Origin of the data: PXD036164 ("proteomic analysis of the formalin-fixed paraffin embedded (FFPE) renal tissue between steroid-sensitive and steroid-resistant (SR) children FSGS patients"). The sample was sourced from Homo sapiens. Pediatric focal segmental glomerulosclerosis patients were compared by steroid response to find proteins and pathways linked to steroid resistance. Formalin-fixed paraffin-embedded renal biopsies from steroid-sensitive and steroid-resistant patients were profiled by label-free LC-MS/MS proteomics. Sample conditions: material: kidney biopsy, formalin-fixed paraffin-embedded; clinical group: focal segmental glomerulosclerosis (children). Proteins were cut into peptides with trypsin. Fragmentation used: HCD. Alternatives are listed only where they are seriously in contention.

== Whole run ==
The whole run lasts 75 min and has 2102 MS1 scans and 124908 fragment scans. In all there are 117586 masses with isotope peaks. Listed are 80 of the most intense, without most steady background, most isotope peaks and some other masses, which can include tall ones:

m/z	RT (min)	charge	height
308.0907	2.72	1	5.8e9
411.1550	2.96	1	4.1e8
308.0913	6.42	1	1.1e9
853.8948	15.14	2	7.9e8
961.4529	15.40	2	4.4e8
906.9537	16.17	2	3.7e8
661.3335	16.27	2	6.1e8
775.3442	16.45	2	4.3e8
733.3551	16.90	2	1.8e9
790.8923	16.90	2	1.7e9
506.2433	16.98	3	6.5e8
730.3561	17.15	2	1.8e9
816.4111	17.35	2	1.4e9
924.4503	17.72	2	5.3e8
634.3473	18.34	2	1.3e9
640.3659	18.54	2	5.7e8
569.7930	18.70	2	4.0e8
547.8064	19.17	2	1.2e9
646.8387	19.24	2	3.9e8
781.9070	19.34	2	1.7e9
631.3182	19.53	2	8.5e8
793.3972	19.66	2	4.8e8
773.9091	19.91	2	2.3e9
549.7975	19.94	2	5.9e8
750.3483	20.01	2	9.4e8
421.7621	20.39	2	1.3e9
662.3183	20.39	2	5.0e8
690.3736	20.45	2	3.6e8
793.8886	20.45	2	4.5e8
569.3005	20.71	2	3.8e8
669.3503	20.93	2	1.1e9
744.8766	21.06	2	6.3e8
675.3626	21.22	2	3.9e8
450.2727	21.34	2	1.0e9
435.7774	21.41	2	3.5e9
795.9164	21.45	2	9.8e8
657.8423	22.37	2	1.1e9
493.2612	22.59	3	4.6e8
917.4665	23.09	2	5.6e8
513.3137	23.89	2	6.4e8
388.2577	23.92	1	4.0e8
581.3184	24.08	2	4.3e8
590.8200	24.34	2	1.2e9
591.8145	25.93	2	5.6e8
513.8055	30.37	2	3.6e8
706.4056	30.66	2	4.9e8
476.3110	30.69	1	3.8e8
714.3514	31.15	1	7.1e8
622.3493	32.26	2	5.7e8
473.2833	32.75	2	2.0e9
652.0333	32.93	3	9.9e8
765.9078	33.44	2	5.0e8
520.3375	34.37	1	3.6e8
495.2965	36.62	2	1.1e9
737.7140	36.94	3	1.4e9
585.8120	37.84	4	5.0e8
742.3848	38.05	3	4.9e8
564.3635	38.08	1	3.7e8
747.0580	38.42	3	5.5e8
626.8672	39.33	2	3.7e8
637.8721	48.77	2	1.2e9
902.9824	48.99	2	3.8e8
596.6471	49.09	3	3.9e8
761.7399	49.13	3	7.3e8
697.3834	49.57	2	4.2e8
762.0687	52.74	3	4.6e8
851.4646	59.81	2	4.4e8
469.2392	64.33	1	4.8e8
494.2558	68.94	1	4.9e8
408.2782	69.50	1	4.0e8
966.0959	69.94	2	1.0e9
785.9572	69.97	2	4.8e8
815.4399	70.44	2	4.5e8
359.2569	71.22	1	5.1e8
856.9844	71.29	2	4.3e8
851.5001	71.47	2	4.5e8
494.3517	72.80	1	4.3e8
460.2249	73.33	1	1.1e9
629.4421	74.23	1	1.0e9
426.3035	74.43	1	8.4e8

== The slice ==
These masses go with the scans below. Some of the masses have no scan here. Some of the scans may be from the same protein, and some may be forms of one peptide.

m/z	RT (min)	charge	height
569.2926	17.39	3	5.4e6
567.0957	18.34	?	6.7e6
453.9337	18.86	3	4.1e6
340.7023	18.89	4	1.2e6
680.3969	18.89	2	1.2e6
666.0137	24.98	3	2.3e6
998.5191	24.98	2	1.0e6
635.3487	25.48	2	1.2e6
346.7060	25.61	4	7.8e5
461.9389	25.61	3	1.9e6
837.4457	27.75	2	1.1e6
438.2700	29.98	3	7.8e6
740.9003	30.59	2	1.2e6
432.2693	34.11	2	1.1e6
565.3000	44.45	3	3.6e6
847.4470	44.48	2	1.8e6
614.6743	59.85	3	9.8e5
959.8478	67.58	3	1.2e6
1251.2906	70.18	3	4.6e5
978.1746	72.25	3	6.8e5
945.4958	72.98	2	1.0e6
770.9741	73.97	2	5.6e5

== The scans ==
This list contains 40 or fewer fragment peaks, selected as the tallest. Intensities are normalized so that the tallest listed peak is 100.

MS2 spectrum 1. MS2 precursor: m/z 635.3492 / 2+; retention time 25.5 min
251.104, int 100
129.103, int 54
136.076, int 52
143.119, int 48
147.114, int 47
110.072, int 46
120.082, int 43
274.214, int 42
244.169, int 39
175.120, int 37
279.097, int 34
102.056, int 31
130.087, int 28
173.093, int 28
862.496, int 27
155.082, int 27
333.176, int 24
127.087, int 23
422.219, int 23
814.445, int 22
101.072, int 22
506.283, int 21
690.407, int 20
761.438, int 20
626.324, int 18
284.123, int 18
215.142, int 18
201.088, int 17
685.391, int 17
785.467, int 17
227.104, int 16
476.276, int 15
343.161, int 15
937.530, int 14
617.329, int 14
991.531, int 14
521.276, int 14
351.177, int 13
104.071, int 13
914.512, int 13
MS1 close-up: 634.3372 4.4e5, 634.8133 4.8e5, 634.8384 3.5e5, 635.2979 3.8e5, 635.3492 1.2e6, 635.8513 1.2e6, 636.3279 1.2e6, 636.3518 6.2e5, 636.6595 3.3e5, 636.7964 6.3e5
Match: (+27.99)-VNTLIRPDGEK 0.90
Source protein: Large ribosomal subunit protein uL23 (RPL23A, P62750)
Fragment assignments: 147.11 y1 | 333.18 y3 | 351.18 y6²⁺ | 814.45 y7 | 343.16 b3 | 129.10 y1-H2O | 130.09 y1-NH3 | 506.28 y9-NH3²⁺ | 102.06 immonium E

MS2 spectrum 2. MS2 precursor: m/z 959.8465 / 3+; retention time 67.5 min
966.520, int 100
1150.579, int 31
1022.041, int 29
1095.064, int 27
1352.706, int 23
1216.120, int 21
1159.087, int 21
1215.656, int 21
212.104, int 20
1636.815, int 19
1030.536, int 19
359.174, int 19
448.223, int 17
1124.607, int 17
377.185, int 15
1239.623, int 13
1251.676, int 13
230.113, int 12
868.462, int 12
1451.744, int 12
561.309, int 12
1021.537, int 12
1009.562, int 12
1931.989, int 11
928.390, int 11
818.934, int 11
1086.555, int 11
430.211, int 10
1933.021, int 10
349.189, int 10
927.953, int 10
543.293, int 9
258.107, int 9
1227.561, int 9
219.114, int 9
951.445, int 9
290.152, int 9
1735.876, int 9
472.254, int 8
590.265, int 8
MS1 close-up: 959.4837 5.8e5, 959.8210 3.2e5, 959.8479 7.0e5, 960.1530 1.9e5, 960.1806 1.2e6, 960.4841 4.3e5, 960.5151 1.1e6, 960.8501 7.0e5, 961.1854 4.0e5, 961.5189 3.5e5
Match: ASAFALQEQPVVNAVIDDTTK(+14.02)EVVYR 0.60; alternatively ASAFALQEQPVVNAVIDDTTKE(+14.02)VVYR 0.20
Too few site-determining ions to place the modification firmly.
Source protein: Dihydrolipoyllysine-residue succinyltransferase component of 2-oxoglutarate dehydrogenase complex, mitochondrial (DLST, P36957), if the peptide is right
Fragment assignments, assuming the first: 1009.56 y8 | 1124.61 y9 | 1239.62 y10 | 1352.71 y11 | 818.93 y14²⁺ | 868.46 y15²⁺ | 966.52 y17²⁺ | 1030.54 y18²⁺ | 1095.06 y19²⁺ | 1159.09 y20²⁺ | 1215.66 y21²⁺ | 230.11 b3 | 377.19 b4 | 448.22 b5 | 561.31 b6 | 1021.54 y18-H2O²⁺ | 1022.04 y18-NH3²⁺ | 1086.56 y19-NH3²⁺ | 1150.58 y20-NH3²⁺ | 212.10 b3-H2O | 359.17 b4-H2O | 430.21 b5-H2O | 543.29 b6-H2O | 1735.88 b17-H2O | 349.19 a4 | 219.11 AF internal | 258.11 QE internal | 290.15 AFA internal

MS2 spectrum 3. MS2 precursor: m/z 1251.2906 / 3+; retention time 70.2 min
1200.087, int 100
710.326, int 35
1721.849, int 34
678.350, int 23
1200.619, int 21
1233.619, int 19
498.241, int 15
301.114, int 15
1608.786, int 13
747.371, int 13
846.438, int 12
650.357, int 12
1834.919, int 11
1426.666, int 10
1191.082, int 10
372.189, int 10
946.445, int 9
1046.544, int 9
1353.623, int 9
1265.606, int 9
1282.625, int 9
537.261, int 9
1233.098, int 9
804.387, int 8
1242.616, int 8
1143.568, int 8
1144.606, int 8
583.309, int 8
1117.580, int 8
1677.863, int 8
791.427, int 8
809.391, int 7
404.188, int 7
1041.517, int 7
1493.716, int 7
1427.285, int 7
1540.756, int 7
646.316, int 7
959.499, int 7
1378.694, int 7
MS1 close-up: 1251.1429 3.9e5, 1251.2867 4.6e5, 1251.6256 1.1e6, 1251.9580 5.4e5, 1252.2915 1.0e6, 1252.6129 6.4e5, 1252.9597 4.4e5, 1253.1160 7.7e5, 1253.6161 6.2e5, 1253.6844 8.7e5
Match: GENVATTEVADTVGLVDFVQEVNVYGVHVPDHEGR 0.90
Source protein: Long-chain fatty acid transport protein 2 (SLC27A2, O14975)
Fragment assignments: 498.24 y4 | 710.33 y6 | 809.39 y7 | 946.45 y8 | 1265.61 y11 | 1834.92 y16 | 1233.10 y22²⁺ | 1282.63 y23²⁺ | 301.11 b3

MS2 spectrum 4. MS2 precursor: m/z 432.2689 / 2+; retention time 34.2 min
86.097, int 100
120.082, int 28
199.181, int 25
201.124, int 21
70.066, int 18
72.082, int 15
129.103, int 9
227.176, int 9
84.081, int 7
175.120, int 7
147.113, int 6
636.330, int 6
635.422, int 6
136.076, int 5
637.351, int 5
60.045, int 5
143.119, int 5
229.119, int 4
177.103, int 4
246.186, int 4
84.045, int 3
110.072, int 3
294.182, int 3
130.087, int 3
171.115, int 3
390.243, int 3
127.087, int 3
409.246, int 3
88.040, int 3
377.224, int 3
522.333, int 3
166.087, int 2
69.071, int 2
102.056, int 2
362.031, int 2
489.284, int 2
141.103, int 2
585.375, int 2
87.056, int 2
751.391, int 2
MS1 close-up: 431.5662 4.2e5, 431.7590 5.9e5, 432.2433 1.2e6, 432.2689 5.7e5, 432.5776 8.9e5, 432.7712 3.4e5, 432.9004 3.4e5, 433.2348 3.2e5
Match: DIILYVK 0.99
Source protein: eIF5-mimic protein 2 (BZW1, Q7L1Q6)
Fragment assignments: 147.11 y1 | 246.19 y2 | 409.25 y3 | 522.33 y4 | 635.42 y5 | 229.12 b2 | 129.10 y1-H2O | 130.09 y1-NH3 | 88.04 a1 | 201.12 a2 | 199.18 II-CO internal | 227.18 II internal | 390.24 ILY internal | 72.08 immonium V | 84.08 immonium K-NH3 | 86.10 immonium L/I | 136.08 immonium Y

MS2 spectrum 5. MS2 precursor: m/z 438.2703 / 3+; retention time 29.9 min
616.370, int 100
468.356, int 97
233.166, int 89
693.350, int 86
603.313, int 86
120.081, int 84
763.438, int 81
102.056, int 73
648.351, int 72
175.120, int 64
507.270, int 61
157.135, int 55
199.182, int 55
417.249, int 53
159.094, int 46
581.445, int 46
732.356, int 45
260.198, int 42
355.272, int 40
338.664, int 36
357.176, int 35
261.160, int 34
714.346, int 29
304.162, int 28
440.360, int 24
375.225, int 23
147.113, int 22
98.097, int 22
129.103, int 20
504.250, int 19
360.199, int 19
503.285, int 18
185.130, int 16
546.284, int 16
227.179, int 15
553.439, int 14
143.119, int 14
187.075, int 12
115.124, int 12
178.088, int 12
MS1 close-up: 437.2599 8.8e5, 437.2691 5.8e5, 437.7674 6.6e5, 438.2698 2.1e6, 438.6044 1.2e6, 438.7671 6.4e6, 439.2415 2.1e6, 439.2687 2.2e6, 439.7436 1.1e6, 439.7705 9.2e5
Match: no reliable match

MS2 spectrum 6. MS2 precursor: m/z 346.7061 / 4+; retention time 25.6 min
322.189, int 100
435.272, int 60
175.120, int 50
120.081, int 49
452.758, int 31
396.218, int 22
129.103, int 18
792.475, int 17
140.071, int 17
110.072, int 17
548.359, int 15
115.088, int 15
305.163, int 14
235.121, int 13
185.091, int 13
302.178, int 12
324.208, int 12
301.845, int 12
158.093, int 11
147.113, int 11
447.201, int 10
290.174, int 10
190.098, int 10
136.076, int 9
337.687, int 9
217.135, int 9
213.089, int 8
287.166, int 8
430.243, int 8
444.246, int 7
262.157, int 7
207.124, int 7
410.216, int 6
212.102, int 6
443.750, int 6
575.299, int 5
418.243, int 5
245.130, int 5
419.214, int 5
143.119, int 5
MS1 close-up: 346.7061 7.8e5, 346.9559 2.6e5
Match: QTPHKPFLLFR 0.99
Source protein: Long-chain fatty acid transport protein 2 (SLC27A2, O14975)
Fragment assignments: 175.12 y1 | 322.19 y2 | 435.27 y3 | 548.36 y4 | 792.48 y6 | 158.09 y1-NH3 | 305.16 y2-NH3 | 418.24 y3-NH3 | 212.10 b2-H2O | 213.09 b2-NH3 | 447.20 b4-NH3 | 575.30 b5-NH3 | 410.22 b7-NH3²⁺ | 207.12 PH-CO internal | 217.14 PF-CO internal | 235.12 PH internal | 245.13 PF internal | 110.07 immonium H | 120.08 immonium F

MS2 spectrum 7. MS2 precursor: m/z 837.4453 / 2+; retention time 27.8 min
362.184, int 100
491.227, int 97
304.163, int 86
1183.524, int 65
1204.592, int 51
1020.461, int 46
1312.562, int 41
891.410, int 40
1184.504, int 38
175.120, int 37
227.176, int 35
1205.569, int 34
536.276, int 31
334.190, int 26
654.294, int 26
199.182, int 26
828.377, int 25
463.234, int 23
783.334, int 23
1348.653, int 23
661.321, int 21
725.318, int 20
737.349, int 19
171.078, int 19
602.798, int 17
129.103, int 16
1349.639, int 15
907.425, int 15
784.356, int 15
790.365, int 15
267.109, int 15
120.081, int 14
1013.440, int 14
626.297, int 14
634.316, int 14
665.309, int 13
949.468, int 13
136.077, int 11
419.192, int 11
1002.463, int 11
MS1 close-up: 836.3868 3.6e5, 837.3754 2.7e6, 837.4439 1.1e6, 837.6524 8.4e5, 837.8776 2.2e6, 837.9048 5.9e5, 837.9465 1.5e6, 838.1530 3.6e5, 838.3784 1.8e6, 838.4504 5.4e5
Match: LLVGSPSALSDQTTER 0.90
Source protein: Aspartate dehydrogenase domain-containing protein (ASPDH, A6ND91)
Fragment assignments: 175.12 y1 | 304.16 y2 | 634.32 y5 | 949.47 y8 | 1204.59 y11 | 602.80 y11²⁺ | 1348.65 y13 | 227.18 b2 | 199.18 a2

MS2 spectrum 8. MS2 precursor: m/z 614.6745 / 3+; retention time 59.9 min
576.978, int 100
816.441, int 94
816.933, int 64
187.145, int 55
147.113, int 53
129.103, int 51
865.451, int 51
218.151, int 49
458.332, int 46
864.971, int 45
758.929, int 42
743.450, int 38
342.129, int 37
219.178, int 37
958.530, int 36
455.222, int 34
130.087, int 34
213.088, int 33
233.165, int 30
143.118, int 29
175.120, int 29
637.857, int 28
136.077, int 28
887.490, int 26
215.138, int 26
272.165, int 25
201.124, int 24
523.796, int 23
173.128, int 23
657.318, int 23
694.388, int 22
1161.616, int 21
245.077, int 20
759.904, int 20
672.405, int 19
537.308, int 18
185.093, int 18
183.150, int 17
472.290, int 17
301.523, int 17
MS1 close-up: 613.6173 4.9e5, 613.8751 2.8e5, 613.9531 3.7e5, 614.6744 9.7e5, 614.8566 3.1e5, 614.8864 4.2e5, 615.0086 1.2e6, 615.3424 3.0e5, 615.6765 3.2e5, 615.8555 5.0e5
Match: IPDEIIDMVK(+14.02)EEVVAK 0.45; alternatively IPDEIIDMVKE(+14.02)EVVAK 0.15; alternatively IPDEIIDMVKEE(+14.02)VVAK 0.15
Too few site-determining ions to place the modification firmly.
Source protein: U6 snRNA-associated Sm-like protein LSm4 (LSM4, Q9Y4Z0), if the peptide is right
Fragment assignments, assuming the first: 147.11 y1 | 218.15 y2 | 523.80 y9²⁺ | 1161.62 y10 | 637.86 y11²⁺ | 694.39 y12²⁺ | 758.93 y13²⁺ | 816.44 y14²⁺ | 864.97 y15²⁺ | 576.98 y15³⁺ | 455.22 b4 | 129.10 y1-H2O | 130.09 y1-NH3 | 201.12 y2-NH3 | 183.15 a2 | 342.13 PDE internal

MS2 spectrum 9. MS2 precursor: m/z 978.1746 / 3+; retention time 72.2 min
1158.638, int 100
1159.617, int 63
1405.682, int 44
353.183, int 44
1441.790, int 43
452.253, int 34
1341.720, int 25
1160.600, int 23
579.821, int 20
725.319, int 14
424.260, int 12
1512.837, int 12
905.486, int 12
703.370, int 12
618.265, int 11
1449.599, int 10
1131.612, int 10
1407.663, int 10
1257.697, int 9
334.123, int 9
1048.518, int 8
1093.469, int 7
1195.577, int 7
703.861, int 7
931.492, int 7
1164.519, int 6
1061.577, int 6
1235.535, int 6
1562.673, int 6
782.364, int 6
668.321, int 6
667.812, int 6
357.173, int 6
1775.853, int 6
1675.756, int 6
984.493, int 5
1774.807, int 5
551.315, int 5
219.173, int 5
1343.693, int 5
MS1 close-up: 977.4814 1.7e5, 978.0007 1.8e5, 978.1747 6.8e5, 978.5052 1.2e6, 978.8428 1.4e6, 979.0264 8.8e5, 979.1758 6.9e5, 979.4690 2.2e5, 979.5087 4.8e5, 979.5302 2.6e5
Match: DNEDGPQHTVAAVDLLVPGVGELFGGGLR 0.90
Source protein: Asparaginyl-tRNA synthetase (NARS2, Q96I59)
Fragment assignments: 905.49 y9 | 1061.58 y11 | 1158.64 y12 | 579.82 y12²⁺ | 1257.70 y13 | 1093.47 b10 | 1164.52 b11 | 1235.54 b12 | 618.27 b12²⁺ | 667.81 b13²⁺ | 1449.60 b14 | 725.32 b14²⁺ | 1343.69 y27-NH3²⁺

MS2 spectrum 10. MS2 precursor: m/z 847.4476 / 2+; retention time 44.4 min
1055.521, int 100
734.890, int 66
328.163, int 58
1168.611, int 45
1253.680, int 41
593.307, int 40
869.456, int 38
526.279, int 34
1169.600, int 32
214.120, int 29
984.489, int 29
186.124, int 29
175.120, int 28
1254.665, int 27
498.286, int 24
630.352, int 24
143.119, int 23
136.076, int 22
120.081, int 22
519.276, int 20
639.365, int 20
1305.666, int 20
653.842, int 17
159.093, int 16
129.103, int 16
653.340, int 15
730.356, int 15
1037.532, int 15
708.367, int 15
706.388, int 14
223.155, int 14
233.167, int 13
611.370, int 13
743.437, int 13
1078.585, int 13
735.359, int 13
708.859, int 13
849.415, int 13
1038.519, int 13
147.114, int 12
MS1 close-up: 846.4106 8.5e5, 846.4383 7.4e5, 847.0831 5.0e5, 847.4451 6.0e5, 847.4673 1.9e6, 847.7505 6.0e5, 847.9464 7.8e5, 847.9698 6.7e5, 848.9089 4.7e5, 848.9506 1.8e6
Match: LFQHIADYLPSYAR 0.99
Source protein: Long-chain fatty acid transport protein 2 (SLC27A2, O14975)
Fragment assignments: 175.12 y1 | 593.31 y5 | 706.39 y6 | 869.46 y7 | 984.49 y8 | 1055.52 y9 | 1168.61 y10 | 1305.67 y11 | 653.34 y11²⁺ | 526.28 b4 | 639.37 b5 | 708.37 y12-H2O²⁺ | 708.86 y12-NH3²⁺ | 233.17 a2 | 498.29 a4 | 611.37 a5 | 120.08 immonium F | 136.08 immonium Y | 653.84 y11²⁺ 13C

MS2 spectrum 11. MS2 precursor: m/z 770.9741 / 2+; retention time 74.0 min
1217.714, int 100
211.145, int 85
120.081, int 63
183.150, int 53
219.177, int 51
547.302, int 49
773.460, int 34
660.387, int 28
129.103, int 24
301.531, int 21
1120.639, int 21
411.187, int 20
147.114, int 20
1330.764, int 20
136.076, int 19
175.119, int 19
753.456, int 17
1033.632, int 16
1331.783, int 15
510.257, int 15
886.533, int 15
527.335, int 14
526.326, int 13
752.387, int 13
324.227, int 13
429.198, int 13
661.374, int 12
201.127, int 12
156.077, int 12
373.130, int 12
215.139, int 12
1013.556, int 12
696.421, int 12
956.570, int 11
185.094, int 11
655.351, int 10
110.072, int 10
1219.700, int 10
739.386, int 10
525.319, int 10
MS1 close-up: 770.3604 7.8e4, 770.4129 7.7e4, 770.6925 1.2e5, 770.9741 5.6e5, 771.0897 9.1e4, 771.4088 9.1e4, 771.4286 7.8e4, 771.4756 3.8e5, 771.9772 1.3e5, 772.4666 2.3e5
Match: LPLPSFLLLPFQR 0.99
Source protein: Rho guanine nucleotide exchange factor 15 (ARHGEF15, O94989)
Fragment assignments: 175.12 y1 | 547.30 y4 | 660.39 y5 | 773.46 y6 | 886.53 y7 | 1033.63 y8 | 1120.64 y9 | 1217.71 y10 | 1330.76 y11 | 211.15 b2 | 324.23 b3 | 183.15 a2 | 185.09 PS internal | 120.08 immonium F

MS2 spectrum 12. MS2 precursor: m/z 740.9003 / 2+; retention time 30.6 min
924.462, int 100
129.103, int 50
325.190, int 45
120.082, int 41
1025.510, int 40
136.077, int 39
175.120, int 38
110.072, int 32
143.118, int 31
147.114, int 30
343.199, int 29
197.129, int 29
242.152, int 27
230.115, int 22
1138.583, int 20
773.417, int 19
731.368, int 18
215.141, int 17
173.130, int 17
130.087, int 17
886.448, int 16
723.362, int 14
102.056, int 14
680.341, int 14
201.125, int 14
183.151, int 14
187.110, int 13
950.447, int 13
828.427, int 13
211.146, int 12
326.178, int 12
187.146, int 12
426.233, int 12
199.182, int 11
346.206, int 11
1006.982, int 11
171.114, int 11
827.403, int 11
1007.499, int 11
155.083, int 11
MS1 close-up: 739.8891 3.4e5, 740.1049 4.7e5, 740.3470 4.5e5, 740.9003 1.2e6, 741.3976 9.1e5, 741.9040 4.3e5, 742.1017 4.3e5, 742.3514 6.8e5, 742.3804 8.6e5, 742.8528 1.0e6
Match: ITQLTPFNGYAGAK 0.99
Source protein: Long-chain fatty acid transport protein 2 (SLC27A2, O14975)
Fragment assignments: 147.11 y1 | 346.21 y4 | 680.34 y7 | 827.40 y8 | 924.46 y9 | 1025.51 y10 | 1138.58 y11 | 215.14 b2 | 343.20 b3 | 129.10 y1-H2O | 130.09 y1-NH3 | 201.13 y2-NH3 | 1007.50 y10-H2O | 197.13 b2-H2O | 325.19 b3-H2O | 187.15 a2 | 230.12 TQ internal | 242.15 QL internal | 120.08 immonium F | 136.08 immonium Y

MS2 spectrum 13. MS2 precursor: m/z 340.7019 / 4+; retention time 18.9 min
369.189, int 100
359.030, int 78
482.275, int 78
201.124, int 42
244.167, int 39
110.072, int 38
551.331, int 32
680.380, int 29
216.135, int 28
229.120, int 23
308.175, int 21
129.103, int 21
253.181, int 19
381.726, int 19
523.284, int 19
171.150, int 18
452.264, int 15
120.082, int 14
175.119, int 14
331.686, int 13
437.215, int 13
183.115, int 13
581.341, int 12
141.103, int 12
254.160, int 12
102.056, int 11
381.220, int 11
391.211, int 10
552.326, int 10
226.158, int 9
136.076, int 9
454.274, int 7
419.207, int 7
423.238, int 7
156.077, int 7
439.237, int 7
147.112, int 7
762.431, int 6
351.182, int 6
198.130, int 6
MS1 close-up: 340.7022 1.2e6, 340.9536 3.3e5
Match: RPDLVVEVAHPK 0.99
Source protein: Aspartate dehydrogenase domain-containing protein (ASPDH, A6ND91)
Fragment assignments: 147.11 y1 | 244.17 y2 | 381.22 y3 | 452.26 y4 | 551.33 y5 | 680.38 y6 | 254.16 b2 | 369.19 b3 | 482.28 b4 | 581.34 b5 | 129.10 y1-H2O | 331.69 y6-H2O²⁺ | 351.18 b3-H2O | 201.12 DL-CO internal | 229.12 DL internal | 308.18 VAH internal | 437.22 EVAH internal | 102.06 immonium E | 110.07 immonium H

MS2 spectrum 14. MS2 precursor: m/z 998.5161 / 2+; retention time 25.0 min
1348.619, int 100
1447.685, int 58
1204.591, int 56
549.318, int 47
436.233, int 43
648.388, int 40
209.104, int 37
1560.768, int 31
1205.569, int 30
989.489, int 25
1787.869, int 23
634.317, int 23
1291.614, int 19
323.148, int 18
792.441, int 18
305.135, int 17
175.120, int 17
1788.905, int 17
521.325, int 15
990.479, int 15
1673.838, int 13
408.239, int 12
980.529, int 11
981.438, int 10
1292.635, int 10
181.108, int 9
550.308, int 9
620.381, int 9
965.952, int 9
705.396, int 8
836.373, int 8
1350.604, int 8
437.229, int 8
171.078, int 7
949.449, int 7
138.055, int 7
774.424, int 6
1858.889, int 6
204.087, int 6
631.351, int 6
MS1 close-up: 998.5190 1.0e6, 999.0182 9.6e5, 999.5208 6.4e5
Against scan 7, the neutral mass is about 322.14 Da heavier. Shared peaks include scan 7's y1, y5, y8 and y11. Shifted by that mass: scan 7's b2 to 549.32 (b5 here).
Match: HANLLVGSPSALSDQTTER 0.99
Source protein: Aspartate dehydrogenase domain-containing protein (ASPDH, A6ND91)
Fragment assignments: 175.12 y1 | 634.32 y5 | 836.37 y7 | 949.45 y8 | 1204.59 y11 | 1291.61 y12 | 1348.62 y13 | 1447.69 y14 | 1560.77 y15 | 1673.84 y16 | 209.10 b2 | 323.15 b3 | 436.23 b4 | 549.32 b5 | 648.39 b6 | 705.40 b7 | 792.44 b8 | 305.14 b3-H2O | 631.35 b6-NH3 | 774.42 b8-H2O | 181.11 a2 | 408.24 a4 | 521.33 a5 | 989.49 p-H2O²⁺

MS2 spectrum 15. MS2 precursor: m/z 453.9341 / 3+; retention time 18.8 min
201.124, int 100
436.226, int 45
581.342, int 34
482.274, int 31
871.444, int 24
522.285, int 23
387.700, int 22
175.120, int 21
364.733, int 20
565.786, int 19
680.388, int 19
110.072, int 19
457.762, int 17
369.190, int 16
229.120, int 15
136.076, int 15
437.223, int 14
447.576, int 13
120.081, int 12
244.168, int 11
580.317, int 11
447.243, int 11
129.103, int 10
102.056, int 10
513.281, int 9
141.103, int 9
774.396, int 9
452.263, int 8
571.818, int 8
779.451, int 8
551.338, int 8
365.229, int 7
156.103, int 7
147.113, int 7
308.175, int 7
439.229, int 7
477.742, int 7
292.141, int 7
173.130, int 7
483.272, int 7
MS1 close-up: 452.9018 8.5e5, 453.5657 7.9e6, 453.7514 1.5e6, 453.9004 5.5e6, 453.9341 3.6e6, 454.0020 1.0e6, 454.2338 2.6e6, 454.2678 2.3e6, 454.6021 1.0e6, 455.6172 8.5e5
Same neutral mass as scan 13, at another charge and at about the same time. The peaks in common include scan 13's b3, b4, b5, y1, y2, y4, y5 and y6.
Match: RPDLVVEVAHPK 0.99
Source protein: Aspartate dehydrogenase domain-containing protein (ASPDH, A6ND91)
Fragment assignments: 147.11 y1 | 244.17 y2 | 452.26 y4 | 551.34 y5 | 680.39 y6 | 779.45 y7 | 369.19 b3 | 482.27 b4 | 581.34 b5 | 129.10 y1-H2O | 308.18 VAH internal | 102.06 immonium E | 110.07 immonium H

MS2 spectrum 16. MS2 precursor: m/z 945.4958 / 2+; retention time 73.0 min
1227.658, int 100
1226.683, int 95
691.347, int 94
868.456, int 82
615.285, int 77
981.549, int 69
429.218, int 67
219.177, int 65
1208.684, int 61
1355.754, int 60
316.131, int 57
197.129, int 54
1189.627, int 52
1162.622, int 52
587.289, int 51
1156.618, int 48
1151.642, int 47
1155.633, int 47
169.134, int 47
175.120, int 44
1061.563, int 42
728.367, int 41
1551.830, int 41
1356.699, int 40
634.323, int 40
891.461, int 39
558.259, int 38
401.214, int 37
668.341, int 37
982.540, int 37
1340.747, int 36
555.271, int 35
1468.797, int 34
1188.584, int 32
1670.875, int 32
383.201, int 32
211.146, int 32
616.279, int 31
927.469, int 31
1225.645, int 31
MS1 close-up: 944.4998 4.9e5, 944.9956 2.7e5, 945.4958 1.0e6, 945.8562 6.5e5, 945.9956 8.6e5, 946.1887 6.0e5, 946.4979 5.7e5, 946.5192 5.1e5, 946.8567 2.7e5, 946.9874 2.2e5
Match: (+27.99)-TWIEGLTGLSIGPDFQK 0.90
Source protein: Calponin-2 (CNN2, Q99439)
Fragment assignments: 634.32 y5 | 691.35 y6 | 891.46 y8 | 1061.56 y10 | 1162.62 y11 | 316.13 b2 | 429.22 b3 | 558.26 b4 | 615.29 b5 | 728.37 b6 | 587.29 a5

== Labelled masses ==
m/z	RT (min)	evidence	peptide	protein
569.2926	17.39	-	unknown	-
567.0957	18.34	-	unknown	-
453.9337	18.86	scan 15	RPDLVVEVAHPK	ASPDH
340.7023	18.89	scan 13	RPDLVVEVAHPK	ASPDH
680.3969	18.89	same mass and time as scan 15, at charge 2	RPDLVVEVAHPK	ASPDH
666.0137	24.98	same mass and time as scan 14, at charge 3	HANLLVGSPSALSDQTTER	ASPDH
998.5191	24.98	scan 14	HANLLVGSPSALSDQTTER	ASPDH
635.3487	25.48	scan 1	(+27.99)-VNTLIRPDGEK	RPL23A
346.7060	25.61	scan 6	QTPHKPFLLFR	SLC27A2
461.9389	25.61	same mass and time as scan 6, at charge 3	QTPHKPFLLFR	SLC27A2
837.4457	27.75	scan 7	LLVGSPSALSDQTTER	ASPDH
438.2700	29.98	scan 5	unknown	-
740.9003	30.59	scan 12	ITQLTPFNGYAGAK	SLC27A2
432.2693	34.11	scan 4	DIILYVK	BZW1
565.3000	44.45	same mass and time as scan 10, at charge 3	LFQHIADYLPSYAR	SLC27A2
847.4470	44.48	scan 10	LFQHIADYLPSYAR	SLC27A2
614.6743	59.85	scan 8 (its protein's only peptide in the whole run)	IPDEIIDMVK(+14.02)EEVVAK (only a guess)	LSM4, if the peptide is right (rests on one peptide)
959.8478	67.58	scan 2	ASAFALQEQPVVNAVIDDTTK(+14.02)EVVYR (uncertain)	DLST, if the peptide is right
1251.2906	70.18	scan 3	GENVATTEVADTVGLVDFVQEVNVYGVHVPDHEGR	SLC27A2
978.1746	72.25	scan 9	DNEDGPQHTVAAVDLLVPGVGELFGGGLR	NARS2
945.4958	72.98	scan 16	(+27.99)-TWIEGLTGLSIGPDFQK	CNN2
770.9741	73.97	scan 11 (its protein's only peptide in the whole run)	LPLPSFLLLPFQR	ARHGEF15 (rests on one peptide)

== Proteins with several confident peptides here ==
- Scans 3, 6, 10 and 12: 4 peptides of Long-chain fatty acid transport protein 2 (SLC27A2, O14975). These scans cover residues 65-75, 429-442, 489-523 and 542-555 of its 620 residues.
- Scans 7, 13, 14 and 15: 3 peptides of Aspartate dehydrogenase domain-containing protein (ASPDH, A6ND91). These scans cover residues 67-78 and 90-108 of its 283 residues.